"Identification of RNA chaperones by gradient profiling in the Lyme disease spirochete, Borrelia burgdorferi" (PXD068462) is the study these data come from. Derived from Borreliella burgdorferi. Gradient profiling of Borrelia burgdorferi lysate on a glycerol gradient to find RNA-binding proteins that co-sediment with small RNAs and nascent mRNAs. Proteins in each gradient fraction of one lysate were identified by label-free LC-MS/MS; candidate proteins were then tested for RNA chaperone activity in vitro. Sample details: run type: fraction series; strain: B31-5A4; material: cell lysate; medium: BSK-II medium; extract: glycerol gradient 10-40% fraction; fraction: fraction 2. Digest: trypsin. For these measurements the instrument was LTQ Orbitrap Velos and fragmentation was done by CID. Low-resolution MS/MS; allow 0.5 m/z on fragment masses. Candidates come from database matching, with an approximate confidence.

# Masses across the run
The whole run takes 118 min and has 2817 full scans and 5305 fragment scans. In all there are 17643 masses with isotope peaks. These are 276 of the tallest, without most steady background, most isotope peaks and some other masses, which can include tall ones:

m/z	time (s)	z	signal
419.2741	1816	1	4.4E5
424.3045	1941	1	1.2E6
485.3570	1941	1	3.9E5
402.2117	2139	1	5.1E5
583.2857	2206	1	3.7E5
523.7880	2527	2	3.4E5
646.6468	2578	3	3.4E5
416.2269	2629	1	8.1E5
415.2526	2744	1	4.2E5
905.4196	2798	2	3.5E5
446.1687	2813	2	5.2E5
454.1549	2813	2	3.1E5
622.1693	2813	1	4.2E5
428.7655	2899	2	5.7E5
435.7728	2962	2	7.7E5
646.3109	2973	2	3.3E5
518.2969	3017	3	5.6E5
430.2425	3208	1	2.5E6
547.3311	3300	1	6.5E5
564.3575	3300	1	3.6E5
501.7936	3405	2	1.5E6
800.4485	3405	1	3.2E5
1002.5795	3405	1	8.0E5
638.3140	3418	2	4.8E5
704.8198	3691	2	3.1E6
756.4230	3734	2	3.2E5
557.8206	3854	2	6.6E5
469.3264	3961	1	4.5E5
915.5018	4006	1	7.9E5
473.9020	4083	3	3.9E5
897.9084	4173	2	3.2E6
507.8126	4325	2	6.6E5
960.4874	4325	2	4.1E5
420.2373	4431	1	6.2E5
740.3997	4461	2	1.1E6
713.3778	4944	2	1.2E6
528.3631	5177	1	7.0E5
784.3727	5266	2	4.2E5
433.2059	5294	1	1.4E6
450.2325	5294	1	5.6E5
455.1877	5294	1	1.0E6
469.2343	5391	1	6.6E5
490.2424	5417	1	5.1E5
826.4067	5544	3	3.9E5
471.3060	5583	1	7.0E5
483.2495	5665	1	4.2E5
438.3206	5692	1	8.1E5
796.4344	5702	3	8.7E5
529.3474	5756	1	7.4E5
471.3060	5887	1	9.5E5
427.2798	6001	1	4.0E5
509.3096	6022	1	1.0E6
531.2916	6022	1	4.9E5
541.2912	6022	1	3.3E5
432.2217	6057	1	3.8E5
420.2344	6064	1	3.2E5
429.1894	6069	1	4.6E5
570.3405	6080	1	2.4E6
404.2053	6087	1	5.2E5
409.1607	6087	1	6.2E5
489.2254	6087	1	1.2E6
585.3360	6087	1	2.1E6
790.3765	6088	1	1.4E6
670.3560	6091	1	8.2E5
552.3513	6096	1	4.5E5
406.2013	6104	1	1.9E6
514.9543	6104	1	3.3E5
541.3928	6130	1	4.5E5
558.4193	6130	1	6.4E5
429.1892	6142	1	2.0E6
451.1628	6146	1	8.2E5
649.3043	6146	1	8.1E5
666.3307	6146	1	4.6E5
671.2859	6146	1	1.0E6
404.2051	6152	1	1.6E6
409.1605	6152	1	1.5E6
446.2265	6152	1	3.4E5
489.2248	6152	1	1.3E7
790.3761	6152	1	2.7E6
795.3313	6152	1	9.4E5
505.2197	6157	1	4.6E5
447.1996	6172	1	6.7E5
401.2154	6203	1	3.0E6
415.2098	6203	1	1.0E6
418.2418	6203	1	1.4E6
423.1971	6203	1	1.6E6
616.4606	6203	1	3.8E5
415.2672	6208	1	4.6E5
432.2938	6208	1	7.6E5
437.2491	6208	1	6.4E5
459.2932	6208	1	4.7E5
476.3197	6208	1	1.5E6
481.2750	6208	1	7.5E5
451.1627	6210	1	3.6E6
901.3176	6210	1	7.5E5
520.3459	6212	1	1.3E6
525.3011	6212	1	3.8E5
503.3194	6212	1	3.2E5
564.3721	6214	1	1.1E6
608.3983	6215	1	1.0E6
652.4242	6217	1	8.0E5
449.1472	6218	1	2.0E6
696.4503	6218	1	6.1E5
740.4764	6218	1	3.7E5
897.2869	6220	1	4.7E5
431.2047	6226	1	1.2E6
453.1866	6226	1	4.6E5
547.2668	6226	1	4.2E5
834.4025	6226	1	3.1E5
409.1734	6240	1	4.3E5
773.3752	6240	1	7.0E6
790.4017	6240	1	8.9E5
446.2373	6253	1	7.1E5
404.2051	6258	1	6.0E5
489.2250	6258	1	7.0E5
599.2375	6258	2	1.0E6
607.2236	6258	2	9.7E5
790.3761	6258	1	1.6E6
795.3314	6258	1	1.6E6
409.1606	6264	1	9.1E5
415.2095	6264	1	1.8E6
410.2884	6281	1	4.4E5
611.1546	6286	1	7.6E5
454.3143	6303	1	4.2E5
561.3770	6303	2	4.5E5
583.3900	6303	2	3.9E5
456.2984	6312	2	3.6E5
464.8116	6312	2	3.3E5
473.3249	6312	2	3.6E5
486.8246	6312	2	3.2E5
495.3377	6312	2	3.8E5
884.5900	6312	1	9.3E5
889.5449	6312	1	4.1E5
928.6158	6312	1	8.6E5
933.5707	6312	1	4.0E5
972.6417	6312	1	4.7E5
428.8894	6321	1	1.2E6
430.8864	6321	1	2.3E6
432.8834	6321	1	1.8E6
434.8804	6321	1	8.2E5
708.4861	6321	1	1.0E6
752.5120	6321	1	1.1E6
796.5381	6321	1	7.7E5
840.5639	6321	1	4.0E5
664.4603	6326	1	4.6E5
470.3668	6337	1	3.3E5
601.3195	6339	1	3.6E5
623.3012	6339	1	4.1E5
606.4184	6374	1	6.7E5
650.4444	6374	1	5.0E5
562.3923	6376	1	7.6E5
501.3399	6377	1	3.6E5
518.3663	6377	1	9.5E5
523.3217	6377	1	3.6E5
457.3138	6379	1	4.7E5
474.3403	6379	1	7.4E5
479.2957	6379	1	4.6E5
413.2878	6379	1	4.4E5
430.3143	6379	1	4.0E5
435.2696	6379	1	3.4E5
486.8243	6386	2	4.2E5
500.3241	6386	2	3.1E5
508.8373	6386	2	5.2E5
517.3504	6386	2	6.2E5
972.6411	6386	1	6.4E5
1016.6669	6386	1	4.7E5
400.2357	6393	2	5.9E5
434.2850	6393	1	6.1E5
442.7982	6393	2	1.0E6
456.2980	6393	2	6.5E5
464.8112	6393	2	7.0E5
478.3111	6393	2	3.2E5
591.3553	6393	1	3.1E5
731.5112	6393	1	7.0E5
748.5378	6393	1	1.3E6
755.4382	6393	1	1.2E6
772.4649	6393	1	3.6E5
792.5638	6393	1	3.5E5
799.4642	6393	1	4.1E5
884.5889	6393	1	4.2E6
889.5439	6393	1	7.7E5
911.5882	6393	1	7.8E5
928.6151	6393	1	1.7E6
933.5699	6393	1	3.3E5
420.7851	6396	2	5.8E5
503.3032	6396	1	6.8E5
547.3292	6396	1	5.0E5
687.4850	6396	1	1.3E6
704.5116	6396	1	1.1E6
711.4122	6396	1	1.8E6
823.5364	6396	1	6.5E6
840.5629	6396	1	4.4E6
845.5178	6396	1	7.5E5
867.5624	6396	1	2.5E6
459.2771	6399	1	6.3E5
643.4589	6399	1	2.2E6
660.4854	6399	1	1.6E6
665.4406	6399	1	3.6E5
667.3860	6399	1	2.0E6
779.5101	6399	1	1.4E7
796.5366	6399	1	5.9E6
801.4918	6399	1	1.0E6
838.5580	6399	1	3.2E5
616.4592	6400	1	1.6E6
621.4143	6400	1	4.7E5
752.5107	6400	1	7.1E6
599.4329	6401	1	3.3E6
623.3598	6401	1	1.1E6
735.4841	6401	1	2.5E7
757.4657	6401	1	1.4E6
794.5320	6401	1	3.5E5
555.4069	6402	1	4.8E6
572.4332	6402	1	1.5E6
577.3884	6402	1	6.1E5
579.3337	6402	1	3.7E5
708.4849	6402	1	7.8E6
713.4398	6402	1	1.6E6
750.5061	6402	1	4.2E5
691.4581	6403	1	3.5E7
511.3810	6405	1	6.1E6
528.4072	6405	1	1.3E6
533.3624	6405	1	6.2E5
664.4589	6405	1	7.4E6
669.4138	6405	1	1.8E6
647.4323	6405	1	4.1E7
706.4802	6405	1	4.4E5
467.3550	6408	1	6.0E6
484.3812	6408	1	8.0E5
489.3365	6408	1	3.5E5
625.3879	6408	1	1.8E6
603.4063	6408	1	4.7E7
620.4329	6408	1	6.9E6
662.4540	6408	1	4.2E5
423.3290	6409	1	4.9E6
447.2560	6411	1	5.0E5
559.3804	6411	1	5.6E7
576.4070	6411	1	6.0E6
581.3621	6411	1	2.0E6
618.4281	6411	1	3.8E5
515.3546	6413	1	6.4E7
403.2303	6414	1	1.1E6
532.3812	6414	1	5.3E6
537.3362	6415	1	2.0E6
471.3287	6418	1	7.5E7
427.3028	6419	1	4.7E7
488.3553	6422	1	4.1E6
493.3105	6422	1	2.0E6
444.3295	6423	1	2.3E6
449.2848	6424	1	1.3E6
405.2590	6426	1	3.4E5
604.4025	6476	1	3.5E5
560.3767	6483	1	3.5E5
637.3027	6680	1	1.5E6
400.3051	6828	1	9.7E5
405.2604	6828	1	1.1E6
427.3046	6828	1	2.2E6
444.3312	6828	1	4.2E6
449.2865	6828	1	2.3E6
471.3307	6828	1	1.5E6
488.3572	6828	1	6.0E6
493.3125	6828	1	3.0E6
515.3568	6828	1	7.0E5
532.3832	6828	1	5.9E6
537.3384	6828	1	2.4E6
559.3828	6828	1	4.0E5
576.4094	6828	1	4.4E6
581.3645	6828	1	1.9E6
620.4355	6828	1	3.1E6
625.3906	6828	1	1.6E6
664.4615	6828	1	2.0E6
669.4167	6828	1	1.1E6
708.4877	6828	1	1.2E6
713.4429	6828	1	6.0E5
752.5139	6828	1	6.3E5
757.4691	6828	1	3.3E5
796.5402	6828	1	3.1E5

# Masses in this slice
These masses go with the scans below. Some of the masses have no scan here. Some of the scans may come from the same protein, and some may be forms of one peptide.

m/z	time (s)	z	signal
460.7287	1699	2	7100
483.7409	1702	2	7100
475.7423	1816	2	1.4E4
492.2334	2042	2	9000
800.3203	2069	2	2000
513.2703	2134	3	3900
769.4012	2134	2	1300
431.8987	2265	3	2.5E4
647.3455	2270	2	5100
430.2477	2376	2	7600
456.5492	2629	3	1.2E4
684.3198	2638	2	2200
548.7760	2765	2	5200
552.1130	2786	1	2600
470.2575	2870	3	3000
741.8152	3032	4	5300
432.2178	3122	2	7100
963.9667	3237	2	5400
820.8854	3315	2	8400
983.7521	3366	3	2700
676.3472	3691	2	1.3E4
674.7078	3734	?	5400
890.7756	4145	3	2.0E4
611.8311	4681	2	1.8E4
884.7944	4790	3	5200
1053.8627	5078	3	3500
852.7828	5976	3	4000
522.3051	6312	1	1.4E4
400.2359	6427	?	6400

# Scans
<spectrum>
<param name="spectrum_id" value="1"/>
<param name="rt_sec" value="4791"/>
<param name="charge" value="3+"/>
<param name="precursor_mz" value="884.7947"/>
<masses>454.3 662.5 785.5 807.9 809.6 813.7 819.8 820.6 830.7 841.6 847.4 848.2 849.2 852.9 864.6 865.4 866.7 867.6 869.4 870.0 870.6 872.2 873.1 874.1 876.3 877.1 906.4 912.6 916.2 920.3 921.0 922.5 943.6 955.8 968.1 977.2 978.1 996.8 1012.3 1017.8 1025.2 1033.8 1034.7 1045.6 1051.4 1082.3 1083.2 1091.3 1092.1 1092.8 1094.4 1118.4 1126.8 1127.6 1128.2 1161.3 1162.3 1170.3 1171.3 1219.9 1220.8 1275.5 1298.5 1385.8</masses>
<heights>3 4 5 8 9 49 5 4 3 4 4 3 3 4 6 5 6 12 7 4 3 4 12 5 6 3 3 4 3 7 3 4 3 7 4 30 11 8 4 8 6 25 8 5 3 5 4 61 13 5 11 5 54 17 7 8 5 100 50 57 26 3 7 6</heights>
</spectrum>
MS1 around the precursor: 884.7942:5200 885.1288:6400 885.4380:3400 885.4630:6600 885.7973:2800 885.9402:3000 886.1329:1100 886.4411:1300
Proposed peptides: {"LTVSADLNTVTLEAFDASNQKISSK": "90%"}
Assignments: 869.4 y16(2+) | 977.2 y18(2+) | 1033.8 y19(2+) | 1091.3 y20(2+) | 1126.8 y21(2+) | 1170.3 y22(2+) | 1219.9 y23(2+) | 813.7 y23(3+) | 1161.3 y22-H2O(2+) | 454.3 b5-H2O

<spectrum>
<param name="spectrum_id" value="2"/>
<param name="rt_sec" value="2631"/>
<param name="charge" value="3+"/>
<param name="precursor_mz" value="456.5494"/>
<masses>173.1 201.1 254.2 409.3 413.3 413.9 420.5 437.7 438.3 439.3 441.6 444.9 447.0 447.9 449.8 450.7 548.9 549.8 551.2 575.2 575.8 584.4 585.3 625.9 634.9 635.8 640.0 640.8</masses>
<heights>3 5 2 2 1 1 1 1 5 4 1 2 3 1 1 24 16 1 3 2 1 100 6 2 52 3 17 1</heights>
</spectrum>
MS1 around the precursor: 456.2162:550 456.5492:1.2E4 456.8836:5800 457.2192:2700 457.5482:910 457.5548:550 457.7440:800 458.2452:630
Proposed peptides: {"VTAPMTDKDMMK": "90%"}
Assignments: 548.9 y9(2+) | 584.4 y10(2+) | 634.9 y11(2+) | 201.1 b2 | 625.9 y11-H2O(2+) | 173.1 a2 | 450.7 prec-H2O(3+)

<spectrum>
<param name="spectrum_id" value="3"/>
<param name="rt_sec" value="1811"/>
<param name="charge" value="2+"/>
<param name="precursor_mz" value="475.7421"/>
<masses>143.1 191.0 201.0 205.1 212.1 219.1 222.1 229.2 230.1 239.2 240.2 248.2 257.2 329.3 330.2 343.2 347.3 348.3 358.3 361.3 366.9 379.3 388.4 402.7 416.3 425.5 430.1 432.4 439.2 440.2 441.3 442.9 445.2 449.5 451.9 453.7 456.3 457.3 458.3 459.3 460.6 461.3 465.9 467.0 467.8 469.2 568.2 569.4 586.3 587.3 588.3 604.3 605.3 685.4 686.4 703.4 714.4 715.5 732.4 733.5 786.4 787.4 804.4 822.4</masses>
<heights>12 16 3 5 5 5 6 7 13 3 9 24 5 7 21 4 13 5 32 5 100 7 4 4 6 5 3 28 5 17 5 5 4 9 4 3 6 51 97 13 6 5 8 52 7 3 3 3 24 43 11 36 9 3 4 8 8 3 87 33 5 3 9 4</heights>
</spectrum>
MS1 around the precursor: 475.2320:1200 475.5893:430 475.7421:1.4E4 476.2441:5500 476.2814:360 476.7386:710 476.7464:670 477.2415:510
Proposed peptides: {"SMKQPMTK": "99%"}
Assignments: 248.2 y2 | 379.3 y3 | 604.3 y5 | 732.4 y6 | 366.9 y6(2+) | 432.4 y7(2+) | 219.1 b2 | 347.3 b3 | 703.4 b6 | 804.4 b7 | 230.1 y2-H2O | 586.3 y5-H2O | 587.3 y5-NH3 | 714.4 y6-H2O | 329.3 b3-H2O | 330.2 b3-NH3 | 457.3 b4-H2O | 685.4 b6-H2O | 686.4 b6-NH3 | 786.4 b7-H2O | 191.0 a2 | 458.3 b4-NH3 or y4-H2O | 467.0 prec-H2O(2+) | 588.3 y5-NH3 isotope | 605.3 y5 isotope | 733.5 y6 isotope

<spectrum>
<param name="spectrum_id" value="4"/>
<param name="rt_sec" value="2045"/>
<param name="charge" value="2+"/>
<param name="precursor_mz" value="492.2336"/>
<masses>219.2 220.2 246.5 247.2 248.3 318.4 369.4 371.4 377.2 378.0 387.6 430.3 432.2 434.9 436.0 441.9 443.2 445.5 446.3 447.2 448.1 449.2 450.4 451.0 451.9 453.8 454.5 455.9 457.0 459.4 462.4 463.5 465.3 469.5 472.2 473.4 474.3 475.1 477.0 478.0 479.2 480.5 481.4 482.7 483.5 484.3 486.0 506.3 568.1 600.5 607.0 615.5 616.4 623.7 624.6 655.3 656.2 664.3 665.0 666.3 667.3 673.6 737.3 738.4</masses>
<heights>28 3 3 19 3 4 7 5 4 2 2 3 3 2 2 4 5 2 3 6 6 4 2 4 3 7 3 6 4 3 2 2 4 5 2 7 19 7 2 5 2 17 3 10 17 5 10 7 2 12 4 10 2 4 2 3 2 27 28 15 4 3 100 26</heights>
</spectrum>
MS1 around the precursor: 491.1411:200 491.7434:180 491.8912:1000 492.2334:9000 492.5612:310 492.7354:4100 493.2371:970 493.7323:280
Proposed peptides: {"FVAC(+57.02)ETTR": "90%"}
Assignments: 377.2 y3 | 506.3 y4 | 666.3 y5 | 737.3 y6 | 247.2 b2 | 219.2 a2 | 483.5 prec-H2O(2+) | 667.3 y5 isotope | 738.4 y6 isotope

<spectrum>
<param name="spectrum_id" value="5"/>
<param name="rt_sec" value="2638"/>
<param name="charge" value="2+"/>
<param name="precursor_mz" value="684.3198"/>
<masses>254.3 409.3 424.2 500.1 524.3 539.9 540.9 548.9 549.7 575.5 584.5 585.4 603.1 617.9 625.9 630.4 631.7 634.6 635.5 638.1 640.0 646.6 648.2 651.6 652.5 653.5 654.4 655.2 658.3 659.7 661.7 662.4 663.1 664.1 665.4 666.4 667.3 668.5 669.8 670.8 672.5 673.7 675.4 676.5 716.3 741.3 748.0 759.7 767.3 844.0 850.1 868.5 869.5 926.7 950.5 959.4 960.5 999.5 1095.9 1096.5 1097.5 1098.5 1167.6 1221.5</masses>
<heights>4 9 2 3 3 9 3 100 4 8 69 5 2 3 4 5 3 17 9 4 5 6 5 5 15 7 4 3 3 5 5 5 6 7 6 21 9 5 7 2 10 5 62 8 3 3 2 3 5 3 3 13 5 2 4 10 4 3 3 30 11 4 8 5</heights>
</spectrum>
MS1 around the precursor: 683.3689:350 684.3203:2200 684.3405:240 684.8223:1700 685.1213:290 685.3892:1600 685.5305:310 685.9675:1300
The same neutral mass as scan 2, at another charge and at about the same time. Shared peaks include that scan's y9(2+), y10(2+) and y11(2+).
Proposed peptides: {"VTAPMTDKDMMK": "99%"}
Assignments: 409.3 y3 | 524.3 y4 | 652.5 y5 | 767.3 y6 | 868.5 y7 | 999.5 y8 | 1096.5 y9 | 548.9 y9(2+) | 1167.6 y10 | 584.5 y10(2+) | 634.6 y11(2+) | 716.3 b7 | 959.4 b9 | 1221.5 b11 | 539.9 y9-H2O(2+) | 575.5 y10-H2O(2+) | 254.3 b3-H2O | 675.4 prec-H2O(2+) | 653.5 y5 isotope | 869.5 y7 isotope | 960.5 b9 isotope | 1097.5 y9 isotope

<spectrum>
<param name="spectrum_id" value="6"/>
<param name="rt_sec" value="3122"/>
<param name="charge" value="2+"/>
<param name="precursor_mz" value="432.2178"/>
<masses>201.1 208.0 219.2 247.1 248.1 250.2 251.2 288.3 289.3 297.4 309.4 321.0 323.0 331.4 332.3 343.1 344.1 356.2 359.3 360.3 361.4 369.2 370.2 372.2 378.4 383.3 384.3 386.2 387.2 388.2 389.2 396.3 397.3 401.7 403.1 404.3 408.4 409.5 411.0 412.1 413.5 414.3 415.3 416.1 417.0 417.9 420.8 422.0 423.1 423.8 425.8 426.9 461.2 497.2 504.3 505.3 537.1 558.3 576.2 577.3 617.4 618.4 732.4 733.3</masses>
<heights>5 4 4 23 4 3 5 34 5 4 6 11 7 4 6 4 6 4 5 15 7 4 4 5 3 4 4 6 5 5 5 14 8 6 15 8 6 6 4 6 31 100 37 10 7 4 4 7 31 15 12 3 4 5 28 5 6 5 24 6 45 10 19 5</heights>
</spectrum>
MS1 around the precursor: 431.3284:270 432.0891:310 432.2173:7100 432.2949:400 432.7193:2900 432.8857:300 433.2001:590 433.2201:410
Proposed peptides: {"MDITDIR": "98%"}
Assignments: 288.3 y2 | 403.1 y3 | 504.3 y4 | 617.4 y5 | 732.4 y6 | 247.1 b2 | 360.3 b3 | 461.2 b4 | 576.2 b5 | 386.2 y3-NH3 | 558.3 b5-H2O | 219.2 a2 | 423.1 prec-H2O(2+) | 505.3 y4 isotope | 577.3 b5 isotope | 618.4 y5 isotope | 733.3 y6 isotope

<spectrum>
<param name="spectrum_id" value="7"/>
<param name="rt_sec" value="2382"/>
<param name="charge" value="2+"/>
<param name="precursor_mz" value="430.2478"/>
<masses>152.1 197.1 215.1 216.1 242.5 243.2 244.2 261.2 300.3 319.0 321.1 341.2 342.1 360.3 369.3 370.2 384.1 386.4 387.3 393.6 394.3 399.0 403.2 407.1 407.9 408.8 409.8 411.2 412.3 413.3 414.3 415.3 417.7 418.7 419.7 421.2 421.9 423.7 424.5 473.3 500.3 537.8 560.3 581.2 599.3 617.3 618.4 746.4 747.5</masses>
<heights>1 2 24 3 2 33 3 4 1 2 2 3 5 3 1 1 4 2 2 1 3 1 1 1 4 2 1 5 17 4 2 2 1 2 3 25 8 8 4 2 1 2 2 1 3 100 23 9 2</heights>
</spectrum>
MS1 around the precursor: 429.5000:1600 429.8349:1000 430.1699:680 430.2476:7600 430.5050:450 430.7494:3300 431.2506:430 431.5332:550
Proposed peptides: {"LEGSLVGGK": "95%"}
Assignments: 261.2 y3 | 360.3 y4 | 560.3 y6 | 617.3 y7 | 746.4 y8 | 243.2 b2 | 215.1 a2 | 421.2 prec-H2O(2+) | 618.4 y7 isotope | 747.5 y8 isotope

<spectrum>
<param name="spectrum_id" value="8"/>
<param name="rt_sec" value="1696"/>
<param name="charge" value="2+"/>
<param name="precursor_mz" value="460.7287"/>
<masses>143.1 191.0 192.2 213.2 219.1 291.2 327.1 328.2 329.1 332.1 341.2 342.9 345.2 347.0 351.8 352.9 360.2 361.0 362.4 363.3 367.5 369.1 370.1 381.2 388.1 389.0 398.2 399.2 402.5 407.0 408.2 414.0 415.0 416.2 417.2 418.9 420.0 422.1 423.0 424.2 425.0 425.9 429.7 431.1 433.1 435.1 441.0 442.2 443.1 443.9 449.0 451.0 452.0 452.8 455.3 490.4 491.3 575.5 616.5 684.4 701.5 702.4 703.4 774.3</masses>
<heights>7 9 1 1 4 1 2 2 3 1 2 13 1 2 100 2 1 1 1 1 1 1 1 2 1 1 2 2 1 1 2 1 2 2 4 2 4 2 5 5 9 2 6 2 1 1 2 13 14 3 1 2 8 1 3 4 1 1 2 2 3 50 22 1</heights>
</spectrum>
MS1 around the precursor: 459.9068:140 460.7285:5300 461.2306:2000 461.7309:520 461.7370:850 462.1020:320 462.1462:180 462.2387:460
Proposed peptides: {"SMPDKNTK": "65%", "something unlisted": "35%"}
Assignments: 490.4 y4 | 702.4 y6 | 351.8 y6(2+) | 417.2 y7(2+) | 219.1 b2 | 431.1 b4 | 684.4 y6-H2O | 342.9 y6-H2O(2+) | 191.0 a2 | 452.0 prec-H2O(2+) | 491.3 y4 isotope | 703.4 y6 isotope

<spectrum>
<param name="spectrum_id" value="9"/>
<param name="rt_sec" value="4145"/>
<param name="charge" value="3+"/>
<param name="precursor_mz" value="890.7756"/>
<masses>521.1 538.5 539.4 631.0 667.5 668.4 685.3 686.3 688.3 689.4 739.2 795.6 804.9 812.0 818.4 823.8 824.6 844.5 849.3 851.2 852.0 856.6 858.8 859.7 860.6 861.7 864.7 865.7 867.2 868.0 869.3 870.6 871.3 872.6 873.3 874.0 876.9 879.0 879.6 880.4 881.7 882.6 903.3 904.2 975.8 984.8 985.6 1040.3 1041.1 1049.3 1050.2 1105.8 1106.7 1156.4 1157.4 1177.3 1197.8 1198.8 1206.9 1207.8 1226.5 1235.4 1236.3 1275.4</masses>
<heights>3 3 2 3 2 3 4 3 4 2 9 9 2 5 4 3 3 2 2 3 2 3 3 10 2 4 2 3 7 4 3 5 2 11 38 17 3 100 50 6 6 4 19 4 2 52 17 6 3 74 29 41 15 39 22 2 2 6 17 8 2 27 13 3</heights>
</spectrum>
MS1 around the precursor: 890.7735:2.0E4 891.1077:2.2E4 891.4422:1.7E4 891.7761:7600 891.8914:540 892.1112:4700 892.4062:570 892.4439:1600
Proposed peptides: {"SNGTTLEYSQITDADNATKAVETLK": "99%"}
Assignments: 631.0 y12(2+) | 688.3 y13(2+) | 739.2 y14(2+) | 795.6 y15(2+) | 859.7 y16(2+) | 903.3 y17(2+) | 984.8 y18(2+) | 1049.3 y19(2+) | 1105.8 y20(2+) | 1156.4 y21(2+) | 1206.9 y22(2+) | 1235.4 y23(2+) | 872.6 y8-NH3 | 685.3 b7-H2O | 849.3 b8-NH3

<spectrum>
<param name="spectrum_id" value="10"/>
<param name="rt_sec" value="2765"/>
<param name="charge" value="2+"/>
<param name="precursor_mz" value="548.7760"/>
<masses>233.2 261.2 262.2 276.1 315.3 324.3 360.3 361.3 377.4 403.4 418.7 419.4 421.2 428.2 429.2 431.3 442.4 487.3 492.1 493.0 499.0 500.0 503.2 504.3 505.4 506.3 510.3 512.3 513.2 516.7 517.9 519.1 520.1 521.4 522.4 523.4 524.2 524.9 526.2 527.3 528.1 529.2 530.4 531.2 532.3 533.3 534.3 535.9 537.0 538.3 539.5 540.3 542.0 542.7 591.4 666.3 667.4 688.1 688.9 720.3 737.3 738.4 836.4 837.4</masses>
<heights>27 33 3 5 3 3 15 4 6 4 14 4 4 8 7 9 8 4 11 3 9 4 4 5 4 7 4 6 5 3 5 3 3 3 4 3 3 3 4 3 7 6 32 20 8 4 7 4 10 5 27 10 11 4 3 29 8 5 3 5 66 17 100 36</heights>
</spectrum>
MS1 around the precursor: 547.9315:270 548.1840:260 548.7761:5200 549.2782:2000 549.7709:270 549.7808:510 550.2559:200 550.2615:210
Relative to scan 4, the neutral mass is about 113.08 Da heavier. The peaks in common include scan 4's y3, y4, y5 and y6. Moved by the same mass: scan 4's b2 to 360.3 (b3 here).
Proposed peptides: {"LFVAC(+57.02)ETTR": "99%"}
Assignments: 276.1 y2 | 377.4 y3 | 506.3 y4 | 666.3 y5 | 737.3 y6 | 836.4 y7 | 418.7 y7(2+) | 492.1 y8(2+) | 261.2 b2 | 360.3 b3 | 431.3 b4 | 591.4 b5 | 233.2 a2 | 361.3 b3 isotope | 667.4 y5 isotope | 738.4 y6 isotope | 837.4 y7 isotope

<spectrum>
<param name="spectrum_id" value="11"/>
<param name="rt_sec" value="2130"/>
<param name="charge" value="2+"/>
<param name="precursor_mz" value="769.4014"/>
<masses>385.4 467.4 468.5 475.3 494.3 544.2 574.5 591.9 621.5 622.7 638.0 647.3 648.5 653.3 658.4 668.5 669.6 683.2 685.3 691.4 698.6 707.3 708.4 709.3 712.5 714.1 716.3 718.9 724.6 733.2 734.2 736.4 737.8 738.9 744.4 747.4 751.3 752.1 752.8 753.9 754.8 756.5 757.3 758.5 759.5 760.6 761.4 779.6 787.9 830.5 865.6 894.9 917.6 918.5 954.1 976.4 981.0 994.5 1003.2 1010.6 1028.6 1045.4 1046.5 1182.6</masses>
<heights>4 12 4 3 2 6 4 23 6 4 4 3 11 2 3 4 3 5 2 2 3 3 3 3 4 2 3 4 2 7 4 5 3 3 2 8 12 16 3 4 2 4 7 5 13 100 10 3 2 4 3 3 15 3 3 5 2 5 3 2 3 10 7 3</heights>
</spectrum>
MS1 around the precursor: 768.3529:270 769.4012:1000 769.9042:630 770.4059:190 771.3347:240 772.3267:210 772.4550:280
Proposed peptides: {"EIIHQSATNPNSVK": "99%"}
Assignments: 658.4 y6 | 759.5 y7 | 830.5 y8 | 917.6 y9 | 1045.4 y10 | 1182.6 y11 | 591.9 y11(2+) | 648.5 y12(2+) | 621.5 b5 | 779.6 b7 | 994.5 b9 | 1028.6 y10-NH3 | 475.3 b4-H2O | 691.4 b6-NH3 | 760.6 prec-H2O(2+) | 918.5 y9 isotope | 1046.5 y10 isotope

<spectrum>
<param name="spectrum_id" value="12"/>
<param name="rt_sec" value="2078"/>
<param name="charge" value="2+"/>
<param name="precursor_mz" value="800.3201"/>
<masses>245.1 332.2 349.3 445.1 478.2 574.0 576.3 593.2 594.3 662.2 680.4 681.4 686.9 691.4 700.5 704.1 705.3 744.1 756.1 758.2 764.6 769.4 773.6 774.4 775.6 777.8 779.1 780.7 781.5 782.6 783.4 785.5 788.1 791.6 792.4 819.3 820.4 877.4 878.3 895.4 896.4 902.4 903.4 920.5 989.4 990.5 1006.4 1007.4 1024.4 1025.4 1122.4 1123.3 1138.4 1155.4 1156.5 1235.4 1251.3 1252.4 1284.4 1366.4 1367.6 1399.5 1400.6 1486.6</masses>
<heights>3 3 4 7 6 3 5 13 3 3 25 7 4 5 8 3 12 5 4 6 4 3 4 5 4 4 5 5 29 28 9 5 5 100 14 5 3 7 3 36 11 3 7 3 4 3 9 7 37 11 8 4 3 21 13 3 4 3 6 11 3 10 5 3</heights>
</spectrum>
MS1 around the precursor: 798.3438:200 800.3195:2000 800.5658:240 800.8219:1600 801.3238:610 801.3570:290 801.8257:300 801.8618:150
Proposed peptides: {"ISDEMENTSDEDSK": "99%"}
Assignments: 478.2 y4 | 593.2 y5 | 680.4 y6 | 781.5 y7 | 895.4 y8 | 1024.4 y9 | 1155.4 y10 | 1284.4 y11 | 1399.5 y12 | 1486.6 y13 | 445.1 b4 | 705.3 b6 | 819.3 b7 | 920.5 b8 | 1122.4 b10 | 1251.3 b11 | 1366.4 b12 | 332.2 y3-NH3 | 662.2 y6-H2O | 877.4 y8-H2O | 1006.4 y9-H2O | 1138.4 y10-NH3 | 902.4 b8-H2O | 903.4 b8-NH3 | 989.4 b9-H2O | 791.6 prec-H2O(2+) | 594.3 y5 isotope | 681.4 y6 isotope | 820.4 b7 isotope | 896.4 y8 isotope | 1025.4 y9 isotope | 1123.3 b10 isotope | 1156.5 y10 isotope | 1252.4 b11 isotope | 1400.6 y12 isotope

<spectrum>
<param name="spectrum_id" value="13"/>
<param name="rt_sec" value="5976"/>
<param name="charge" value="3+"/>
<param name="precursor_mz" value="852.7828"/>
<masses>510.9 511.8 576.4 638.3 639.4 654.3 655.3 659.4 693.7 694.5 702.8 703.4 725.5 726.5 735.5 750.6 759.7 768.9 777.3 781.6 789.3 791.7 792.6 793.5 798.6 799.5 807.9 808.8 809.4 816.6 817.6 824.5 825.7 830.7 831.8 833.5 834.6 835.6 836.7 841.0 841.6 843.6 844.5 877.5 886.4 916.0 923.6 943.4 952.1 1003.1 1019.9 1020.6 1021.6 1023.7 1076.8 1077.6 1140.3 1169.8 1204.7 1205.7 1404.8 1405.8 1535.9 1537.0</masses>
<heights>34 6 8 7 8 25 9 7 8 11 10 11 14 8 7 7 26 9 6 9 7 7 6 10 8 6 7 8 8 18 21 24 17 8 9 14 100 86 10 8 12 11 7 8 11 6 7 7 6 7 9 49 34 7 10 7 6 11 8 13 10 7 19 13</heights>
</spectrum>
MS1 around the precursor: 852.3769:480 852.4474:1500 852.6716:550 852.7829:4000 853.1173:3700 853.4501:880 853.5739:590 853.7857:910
Proposed peptides: {"IYSIEELIDKISMPVVAYSGEAK selected as M+1": "99%"}
Assignments: 654.3 y6 | 824.5 y8 | 923.6 y9 | 1020.6 y10 | 510.9 y10(2+) | 576.4 y11(2+) | 1140.3 y21(2+) | 735.5 b6 | 1204.7 b10 | 659.4 b11(2+) | 1404.8 b12 | 702.8 b12(2+) | 1535.9 b13 | 916.0 b16(2+) | 1169.8 b21(2+) | 759.7 b13-H2O(2+) | 1076.8 b19(2+) or b9 | 655.3 y6 isotope | 1021.6 y10 isotope | 1405.8 b12 isotope | 1537.0 b13 isotope

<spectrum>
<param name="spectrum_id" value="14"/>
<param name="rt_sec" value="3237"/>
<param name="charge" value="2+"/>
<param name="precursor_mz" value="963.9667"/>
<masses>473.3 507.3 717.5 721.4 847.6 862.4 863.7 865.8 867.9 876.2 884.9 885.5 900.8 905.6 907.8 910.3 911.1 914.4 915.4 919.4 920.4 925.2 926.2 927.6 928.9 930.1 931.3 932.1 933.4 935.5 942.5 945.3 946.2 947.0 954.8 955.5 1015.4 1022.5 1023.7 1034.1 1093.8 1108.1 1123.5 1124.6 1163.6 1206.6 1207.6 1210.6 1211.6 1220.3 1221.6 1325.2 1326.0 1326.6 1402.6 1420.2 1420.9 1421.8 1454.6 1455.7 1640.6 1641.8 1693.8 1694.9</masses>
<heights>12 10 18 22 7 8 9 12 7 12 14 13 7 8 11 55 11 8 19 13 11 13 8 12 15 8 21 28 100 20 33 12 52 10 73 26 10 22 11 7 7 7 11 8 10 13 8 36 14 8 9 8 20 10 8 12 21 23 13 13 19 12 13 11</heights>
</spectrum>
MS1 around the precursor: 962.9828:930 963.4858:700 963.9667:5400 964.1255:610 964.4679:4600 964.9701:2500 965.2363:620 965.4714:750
Proposed peptides: {"TGKWEDSTSTLTISADSK": "99%"}
Assignments: 507.3 y5 | 721.4 y7 | 935.5 y9 | 1022.5 y10 | 1123.5 y11 | 1210.6 y12 | 1454.6 y14 | 1640.6 y15 | 884.9 y16(2+) | 473.3 b4 | 717.5 b6 | 1206.6 b11 | 1693.8 b16 | 847.6 b16(2+) | 1402.6 b13-H2O | 954.8 prec-H2O(2+) | 1023.7 y10 isotope | 1124.6 y11 isotope | 1207.6 b11 isotope | 1211.6 y12 isotope | 1455.7 y14 isotope | 1641.8 y15 isotope | 1694.9 b16 isotope

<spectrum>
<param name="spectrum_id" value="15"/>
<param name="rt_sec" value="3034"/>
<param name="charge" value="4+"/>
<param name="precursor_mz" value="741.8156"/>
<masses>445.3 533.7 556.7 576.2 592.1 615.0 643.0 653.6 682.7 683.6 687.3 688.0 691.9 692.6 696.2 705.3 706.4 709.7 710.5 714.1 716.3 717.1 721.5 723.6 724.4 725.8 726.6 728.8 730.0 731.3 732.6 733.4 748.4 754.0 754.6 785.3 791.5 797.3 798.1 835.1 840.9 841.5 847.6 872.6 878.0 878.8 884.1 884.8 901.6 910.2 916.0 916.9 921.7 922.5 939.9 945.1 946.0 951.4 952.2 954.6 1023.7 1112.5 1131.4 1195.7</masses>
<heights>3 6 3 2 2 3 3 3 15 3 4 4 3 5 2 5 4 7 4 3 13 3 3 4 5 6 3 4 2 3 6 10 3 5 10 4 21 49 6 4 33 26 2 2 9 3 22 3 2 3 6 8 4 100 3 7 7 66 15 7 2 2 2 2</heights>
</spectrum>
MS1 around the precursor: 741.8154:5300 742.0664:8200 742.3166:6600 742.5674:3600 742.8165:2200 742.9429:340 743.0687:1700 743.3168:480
Proposed peptides: {"ISDEMENTSDEDSKVTAPMTDKDM(+15.99)MK": "35%", "ISDEMENTSDEDSKVTAPMTDKDMM(+15.99)K": "30%", "ISDEMENTSDEDSKVTAPM(+15.99)TDKDMMK": "30%"}
Same sequence; the site is what is uncertain.
Assignments, taking the likeliest candidate: 1112.5 y9 | 682.7 y18(3+) | 716.3 y19(3+) | 797.3 y21(3+) | 884.1 y23(3+) | 951.4 y25(3+) | 445.3 b4 | 576.2 b5 | 705.3 b6 | 687.3 b6-H2O | 840.9 b15(2+) or y22(3+)

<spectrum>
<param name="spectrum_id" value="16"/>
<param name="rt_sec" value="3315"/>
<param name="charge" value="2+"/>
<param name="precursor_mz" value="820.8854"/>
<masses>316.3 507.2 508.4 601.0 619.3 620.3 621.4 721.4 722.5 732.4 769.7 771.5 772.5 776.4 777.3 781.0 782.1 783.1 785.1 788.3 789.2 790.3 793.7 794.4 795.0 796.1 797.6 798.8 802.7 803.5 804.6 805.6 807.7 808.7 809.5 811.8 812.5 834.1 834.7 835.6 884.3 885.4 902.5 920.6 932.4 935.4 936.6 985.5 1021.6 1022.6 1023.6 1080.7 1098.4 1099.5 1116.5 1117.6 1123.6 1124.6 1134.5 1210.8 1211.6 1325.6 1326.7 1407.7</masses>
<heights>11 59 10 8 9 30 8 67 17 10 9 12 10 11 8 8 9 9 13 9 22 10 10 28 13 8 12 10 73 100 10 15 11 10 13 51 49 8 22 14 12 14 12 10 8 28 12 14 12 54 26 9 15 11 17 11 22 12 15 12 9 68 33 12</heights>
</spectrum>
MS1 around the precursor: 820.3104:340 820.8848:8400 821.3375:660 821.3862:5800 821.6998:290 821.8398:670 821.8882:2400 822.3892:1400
Compared with scan 14, the neutral mass is about 286.16 Da lighter. The peaks in common include scan 14's y5, y7, y9, y10 and y11. Shifted by that mass: scan 14's b16 to 1407.7 (b13 here).
Proposed peptides: {"WEDSTSTLTISADSK": "99%"}
Assignments: 507.2 y5 | 620.3 y6 | 721.4 y7 | 935.4 y9 | 1022.6 y10 | 1123.6 y11 | 1325.6 y13 | 316.3 b2 | 619.3 b5 | 1134.5 b10 | 1407.7 b13 | 601.0 b5-H2O | 789.2 b7-H2O | 902.5 b8-H2O | 1116.5 b10-H2O | 811.8 prec-H2O(2+) | 508.4 y5 isotope | 621.4 y6 isotope | 722.5 y7 isotope | 790.3 b7-H2O isotope | 936.6 y9 isotope | 1023.6 y10 isotope | 1117.6 b10-H2O isotope | 1124.6 y11 isotope | 1326.7 y13 isotope

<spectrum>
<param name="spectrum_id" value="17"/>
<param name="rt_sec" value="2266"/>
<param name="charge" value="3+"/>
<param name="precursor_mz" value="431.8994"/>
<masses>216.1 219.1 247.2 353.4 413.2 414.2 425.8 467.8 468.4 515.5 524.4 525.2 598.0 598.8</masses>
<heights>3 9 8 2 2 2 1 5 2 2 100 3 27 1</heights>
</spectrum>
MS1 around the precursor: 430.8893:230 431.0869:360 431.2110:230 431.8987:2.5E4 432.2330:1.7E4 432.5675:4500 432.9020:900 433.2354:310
Proposed peptides: {"VFLNDTAGSNKK": "90%"}
Assignments: 467.8 y9(2+) | 524.4 y10(2+) | 598.0 y11(2+) | 247.2 b2 | 219.1 a2

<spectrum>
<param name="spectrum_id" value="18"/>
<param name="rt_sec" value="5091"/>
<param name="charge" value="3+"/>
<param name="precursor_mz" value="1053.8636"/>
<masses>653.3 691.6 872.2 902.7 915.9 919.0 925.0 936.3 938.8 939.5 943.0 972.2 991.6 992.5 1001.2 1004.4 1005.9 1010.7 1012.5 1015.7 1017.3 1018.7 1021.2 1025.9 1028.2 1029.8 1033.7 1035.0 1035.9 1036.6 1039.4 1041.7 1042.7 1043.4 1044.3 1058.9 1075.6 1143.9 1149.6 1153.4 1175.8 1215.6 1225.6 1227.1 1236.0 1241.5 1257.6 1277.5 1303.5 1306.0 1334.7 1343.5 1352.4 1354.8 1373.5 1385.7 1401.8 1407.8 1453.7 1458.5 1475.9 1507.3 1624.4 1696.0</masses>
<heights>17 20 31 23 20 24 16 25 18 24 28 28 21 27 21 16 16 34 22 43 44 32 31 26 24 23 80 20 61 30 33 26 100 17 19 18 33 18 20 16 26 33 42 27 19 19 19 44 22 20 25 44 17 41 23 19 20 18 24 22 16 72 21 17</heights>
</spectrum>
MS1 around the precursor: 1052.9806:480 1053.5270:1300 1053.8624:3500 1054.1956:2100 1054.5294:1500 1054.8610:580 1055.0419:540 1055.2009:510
Proposed peptides: {"DLVFLTDGTITVQQYNTAGTSLEGSASEIK selected as M+1": "20%", "DLVFLTDGTITVQQ(+0.98)YNTAGTSLEGSASEIK": "10%", "DLVFLTDGTITVQQYN(+0.98)TAGTSLEGSASEIK": "10%", "DLVFLTDGTITVQ(+0.98)QYNTAGTSLEGSASEIK": "10%", "something unlisted": "50%"}
Assignments, taking the likeliest candidate: 691.6 y7 | 1042.7 y20(2+) | 1149.6 y22(2+) | 1236.0 y24(2+) | 1075.6 b10 | 1257.6 b12-H2O | 1010.7 b19-H2O(2+) | 1225.6 b23-H2O(2+) | 1385.7 b27(2+) or b13-H2O

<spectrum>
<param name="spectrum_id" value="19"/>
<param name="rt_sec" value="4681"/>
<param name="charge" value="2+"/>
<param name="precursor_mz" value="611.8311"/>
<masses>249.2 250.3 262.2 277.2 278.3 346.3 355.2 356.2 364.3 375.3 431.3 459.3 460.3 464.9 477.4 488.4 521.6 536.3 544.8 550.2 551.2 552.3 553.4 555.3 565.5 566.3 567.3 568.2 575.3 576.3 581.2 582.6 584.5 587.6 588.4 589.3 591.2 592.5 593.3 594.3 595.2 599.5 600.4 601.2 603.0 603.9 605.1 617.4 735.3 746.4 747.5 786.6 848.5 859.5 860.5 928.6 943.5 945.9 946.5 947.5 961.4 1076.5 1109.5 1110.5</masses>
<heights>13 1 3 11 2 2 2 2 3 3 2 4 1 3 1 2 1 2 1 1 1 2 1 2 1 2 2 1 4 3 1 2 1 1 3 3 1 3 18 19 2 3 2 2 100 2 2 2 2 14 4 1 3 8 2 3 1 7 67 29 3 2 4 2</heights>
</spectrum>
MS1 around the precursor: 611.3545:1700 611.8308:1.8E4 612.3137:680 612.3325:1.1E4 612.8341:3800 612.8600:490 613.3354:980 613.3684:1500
Proposed peptides: {"IYSIEELIDK": "99%"}
Assignments: 262.2 y2 | 375.3 y3 | 488.4 y4 | 746.4 y6 | 859.5 y7 | 946.5 y8 | 1109.5 y9 | 555.3 y9(2+) | 277.2 b2 | 364.3 b3 | 848.5 b7 | 961.4 b8 | 1076.5 b9 | 599.5 y5-H2O | 928.6 y8-H2O | 459.3 b4-H2O | 588.4 b5-H2O | 249.2 a2 | 603.0 prec-H2O(2+) | 460.3 b4-H2O isotope | 747.5 y6 isotope | 860.5 y7 isotope | 947.5 y8 isotope | 1110.5 y9 isotope

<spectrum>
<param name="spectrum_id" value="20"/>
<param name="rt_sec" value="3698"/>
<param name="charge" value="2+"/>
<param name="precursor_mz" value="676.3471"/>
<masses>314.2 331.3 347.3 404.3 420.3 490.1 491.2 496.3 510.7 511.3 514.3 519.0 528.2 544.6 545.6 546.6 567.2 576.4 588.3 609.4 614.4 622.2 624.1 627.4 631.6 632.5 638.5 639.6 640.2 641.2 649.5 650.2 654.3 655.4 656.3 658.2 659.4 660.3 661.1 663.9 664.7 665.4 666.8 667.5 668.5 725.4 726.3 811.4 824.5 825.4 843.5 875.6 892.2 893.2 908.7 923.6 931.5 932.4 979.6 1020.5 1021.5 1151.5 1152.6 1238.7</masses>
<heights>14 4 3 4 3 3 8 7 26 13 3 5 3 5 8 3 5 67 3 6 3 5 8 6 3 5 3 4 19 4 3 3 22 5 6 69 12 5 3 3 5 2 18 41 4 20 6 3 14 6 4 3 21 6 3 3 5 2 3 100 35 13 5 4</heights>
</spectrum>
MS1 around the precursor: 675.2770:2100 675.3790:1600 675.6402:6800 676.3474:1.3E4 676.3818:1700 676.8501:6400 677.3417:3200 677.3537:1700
Proposed peptides: {"ISMPVVAYSGEAK": "99%"}
Assignments: 347.3 y3 | 404.3 y4 | 491.2 y5 | 654.3 y6 | 725.4 y7 | 824.5 y8 | 923.6 y9 | 1020.5 y10 | 510.7 y10(2+) | 1151.5 y11 | 576.4 y11(2+) | 1238.7 y12 | 528.2 b5 | 627.4 b6 | 314.2 b3-H2O | 609.4 b6-H2O | 843.5 b8-H2O | 667.5 prec-H2O(2+) | 655.4 y6 isotope | 726.3 y7 isotope | 825.4 y8 isotope | 1021.5 y10 isotope | 1152.6 y11 isotope

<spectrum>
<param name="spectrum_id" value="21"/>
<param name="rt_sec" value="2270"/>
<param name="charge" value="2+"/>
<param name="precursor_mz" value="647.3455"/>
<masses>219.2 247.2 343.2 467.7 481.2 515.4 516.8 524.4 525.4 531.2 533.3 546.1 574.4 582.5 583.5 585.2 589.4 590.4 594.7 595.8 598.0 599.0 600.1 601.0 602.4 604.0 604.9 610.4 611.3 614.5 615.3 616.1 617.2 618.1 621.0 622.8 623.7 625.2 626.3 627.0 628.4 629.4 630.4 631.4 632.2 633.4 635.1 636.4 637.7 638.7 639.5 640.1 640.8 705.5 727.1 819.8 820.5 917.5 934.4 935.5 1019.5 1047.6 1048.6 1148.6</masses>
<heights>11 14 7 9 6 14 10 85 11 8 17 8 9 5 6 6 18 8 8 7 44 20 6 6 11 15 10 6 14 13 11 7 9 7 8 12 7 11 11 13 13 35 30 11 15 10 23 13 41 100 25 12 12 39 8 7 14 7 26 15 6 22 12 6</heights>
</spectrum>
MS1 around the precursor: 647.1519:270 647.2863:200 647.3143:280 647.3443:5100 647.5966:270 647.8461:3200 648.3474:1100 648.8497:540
The same neutral mass as scan 17, in a different charge state and at about the same time. The peaks in common include that scan's b2, y9(2+), y10(2+) and y11(2+).
Proposed peptides: {"VFLNDTAGSNKK": "99%"}
Assignments: 533.3 y5 | 705.5 y7 | 820.5 y8 | 934.4 y9 | 467.7 y9(2+) | 1047.6 y10 | 524.4 y10(2+) | 598.0 y11(2+) | 247.2 b2 | 589.4 b5 | 1019.5 b10 | 574.4 b11(2+) | 917.5 y9-NH3 | 343.2 b3-NH3 | 219.2 a2 | 515.4 y5-H2O or y10-H2O(2+) | 638.7 prec-H2O(2+) | 590.4 b5 isotope | 935.5 y9 isotope | 1048.6 y10 isotope

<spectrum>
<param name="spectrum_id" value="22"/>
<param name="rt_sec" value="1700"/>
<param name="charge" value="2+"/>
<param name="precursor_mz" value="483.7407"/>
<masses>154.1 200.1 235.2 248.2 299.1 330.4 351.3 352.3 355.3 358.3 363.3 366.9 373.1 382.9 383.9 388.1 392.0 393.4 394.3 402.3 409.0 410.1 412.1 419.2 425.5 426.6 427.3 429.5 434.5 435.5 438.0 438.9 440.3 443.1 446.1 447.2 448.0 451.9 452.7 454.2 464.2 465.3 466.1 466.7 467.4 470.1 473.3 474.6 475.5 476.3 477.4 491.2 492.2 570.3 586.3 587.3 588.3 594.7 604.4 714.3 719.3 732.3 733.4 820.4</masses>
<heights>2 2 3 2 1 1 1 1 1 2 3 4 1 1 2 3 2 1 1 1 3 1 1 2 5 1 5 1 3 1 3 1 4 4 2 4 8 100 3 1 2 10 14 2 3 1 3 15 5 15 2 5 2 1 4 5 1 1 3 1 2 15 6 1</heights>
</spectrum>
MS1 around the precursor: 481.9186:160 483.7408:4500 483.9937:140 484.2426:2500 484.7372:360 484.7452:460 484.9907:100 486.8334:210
Relative to scan 3, this peptide measures about 16.00 Da heavier. Shared peaks include that scan's y5, y6 and y6(2+). Shifted by that mass, divided by the ion's charge: that scan's b2 to 235.2, b3 to 363.3, b6 to 719.3, y7(2+) to 440.3.
Proposed peptides: {"SM(+15.99)KQPMTK": "99%"}
Assignments: 476.3 y4 | 604.4 y5 | 732.3 y6 | 366.9 y6(2+) | 440.3 y7(2+) | 235.2 b2 | 363.3 b3 | 491.2 b4 | 719.3 b6 | 586.3 y5-H2O | 587.3 y5-NH3 | 473.3 b4-H2O | 474.6 prec-H2O(2+) | 477.4 y4 isotope | 492.2 b4 isotope | 733.4 y6 isotope

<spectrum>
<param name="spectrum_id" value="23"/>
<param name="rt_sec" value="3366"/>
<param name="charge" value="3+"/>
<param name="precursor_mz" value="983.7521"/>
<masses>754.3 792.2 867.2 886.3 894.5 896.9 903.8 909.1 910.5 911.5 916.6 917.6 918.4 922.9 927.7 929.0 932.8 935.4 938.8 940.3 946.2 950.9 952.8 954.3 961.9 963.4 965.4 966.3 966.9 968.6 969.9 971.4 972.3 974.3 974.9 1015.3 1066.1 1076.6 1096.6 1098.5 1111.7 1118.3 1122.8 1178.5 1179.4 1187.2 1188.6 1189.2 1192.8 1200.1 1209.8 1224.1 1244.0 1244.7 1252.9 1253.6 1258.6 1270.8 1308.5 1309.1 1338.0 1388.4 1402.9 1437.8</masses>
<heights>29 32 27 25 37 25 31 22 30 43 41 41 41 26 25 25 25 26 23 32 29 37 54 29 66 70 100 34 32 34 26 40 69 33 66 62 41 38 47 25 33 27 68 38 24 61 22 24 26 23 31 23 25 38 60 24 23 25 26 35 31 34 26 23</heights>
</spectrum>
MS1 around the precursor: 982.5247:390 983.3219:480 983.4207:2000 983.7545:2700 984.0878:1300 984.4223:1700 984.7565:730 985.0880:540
Proposed peptides: {"ISDEMEN(+0.98)TSDEDSKVTAPMTDKDMMK": "35%", "ISDEMENTSDEDSKVTAPMTDKDMMK selected as M+1": "25%", "something unlisted": "40%"}
A deamidated peptide is hard to tell from a heavier isotope of the unmodified one.
Assignments, taking the likeliest candidate: 1096.6 y9 | 971.4 y17(2+) | 1015.3 y18(2+) | 1122.8 y20(2+) | 1252.9 y22(2+) | 946.2 y25(3+) | 927.7 b17(2+) | 935.4 b25(3+)

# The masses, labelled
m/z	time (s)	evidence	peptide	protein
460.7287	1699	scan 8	SMPDKNTK (uncertain)	6.6 kDa lipoprotein (Q57472), if the peptide is right
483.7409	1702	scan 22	SM(+15.99)KQPMTK	6.6 kDa lipoprotein (Q57472)
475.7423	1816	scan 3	SMKQPMTK	6.6 kDa lipoprotein (Q57472)
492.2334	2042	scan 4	FVAC(+57.02)ETTR	6.6 kDa lipoprotein (Q57472)
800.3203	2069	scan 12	ISDEMENTSDEDSK	6.6 kDa lipoprotein (Q57472)
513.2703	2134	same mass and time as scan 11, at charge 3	EIIHQSATNPNSVK	PTS system, cellobiose-specific IIA component (H7C637)
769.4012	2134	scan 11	EIIHQSATNPNSVK	PTS system, cellobiose-specific IIA component (H7C637)
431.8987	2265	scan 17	VFLNDTAGSNKK	ospB
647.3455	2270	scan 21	VFLNDTAGSNKK	ospB
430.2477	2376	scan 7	LEGSLVGGK	ospB
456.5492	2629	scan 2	VTAPMTDKDMMK	6.6 kDa lipoprotein (Q57472)
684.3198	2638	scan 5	VTAPMTDKDMMK	6.6 kDa lipoprotein (Q57472)
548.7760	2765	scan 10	LFVAC(+57.02)ETTR	6.6 kDa lipoprotein (Q57472)
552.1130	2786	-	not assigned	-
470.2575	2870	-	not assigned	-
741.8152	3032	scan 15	ISDEMENTSDEDSKVTAPMTDKDM(+15.99)MK (site uncertain)	6.6 kDa lipoprotein (Q57472)
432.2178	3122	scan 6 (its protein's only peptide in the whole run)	MDITDIR	spoVG (rests on one peptide)
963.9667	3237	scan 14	TGKWEDSTSTLTISADSK	ospB
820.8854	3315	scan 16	WEDSTSTLTISADSK	ospB
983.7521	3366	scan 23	ISDEMEN(+0.98)TSDEDSKVTAPMTDKDMMK (only a guess)	6.6 kDa lipoprotein (Q57472), if the peptide is right
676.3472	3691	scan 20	ISMPVVAYSGEAK	PTS system, cellobiose-specific IIA component (H7C637)
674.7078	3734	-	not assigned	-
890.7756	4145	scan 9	SNGTTLEYSQITDADNATKAVETLK	ospB
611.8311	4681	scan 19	IYSIEELIDK	PTS system, cellobiose-specific IIA component (H7C637)
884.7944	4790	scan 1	LTVSADLNTVTLEAFDASNQKISSK	ospB
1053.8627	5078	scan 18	DLVFLTDGTITVQQYNTAGTSLEGSASEIK selected as M+1 (only a guess)	ospB, if the peptide is right
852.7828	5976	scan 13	IYSIEELIDKISMPVVAYSGEAK selected as M+1	PTS system, cellobiose-specific IIA component (H7C637)
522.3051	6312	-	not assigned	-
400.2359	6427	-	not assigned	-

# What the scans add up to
- Scans 1, 7, 9, 14, 16, 17 and 21: 6 peptides of Outer surface protein B (ospB, P17739). These scans cover residues 113-137, 163-187, 192-200 and 224-253 of its 296 residues. Scan 18 may belong here too.
- Scans 2, 3, 4, 5, 10, 12, 15 and 22: 6 peptides of 6.6 kDa lipoprotein (Q57472). These scans cover residues 14-48 and 57-64 of its 68 residues. Scans 8 and 23 may belong here too.
- Scans 11, 13, 19 and 20: 4 peptides of PTS system, cellobiose-specific IIA component (H7C637). These scans cover residues 5-27 and 65-78 of its 115 residues.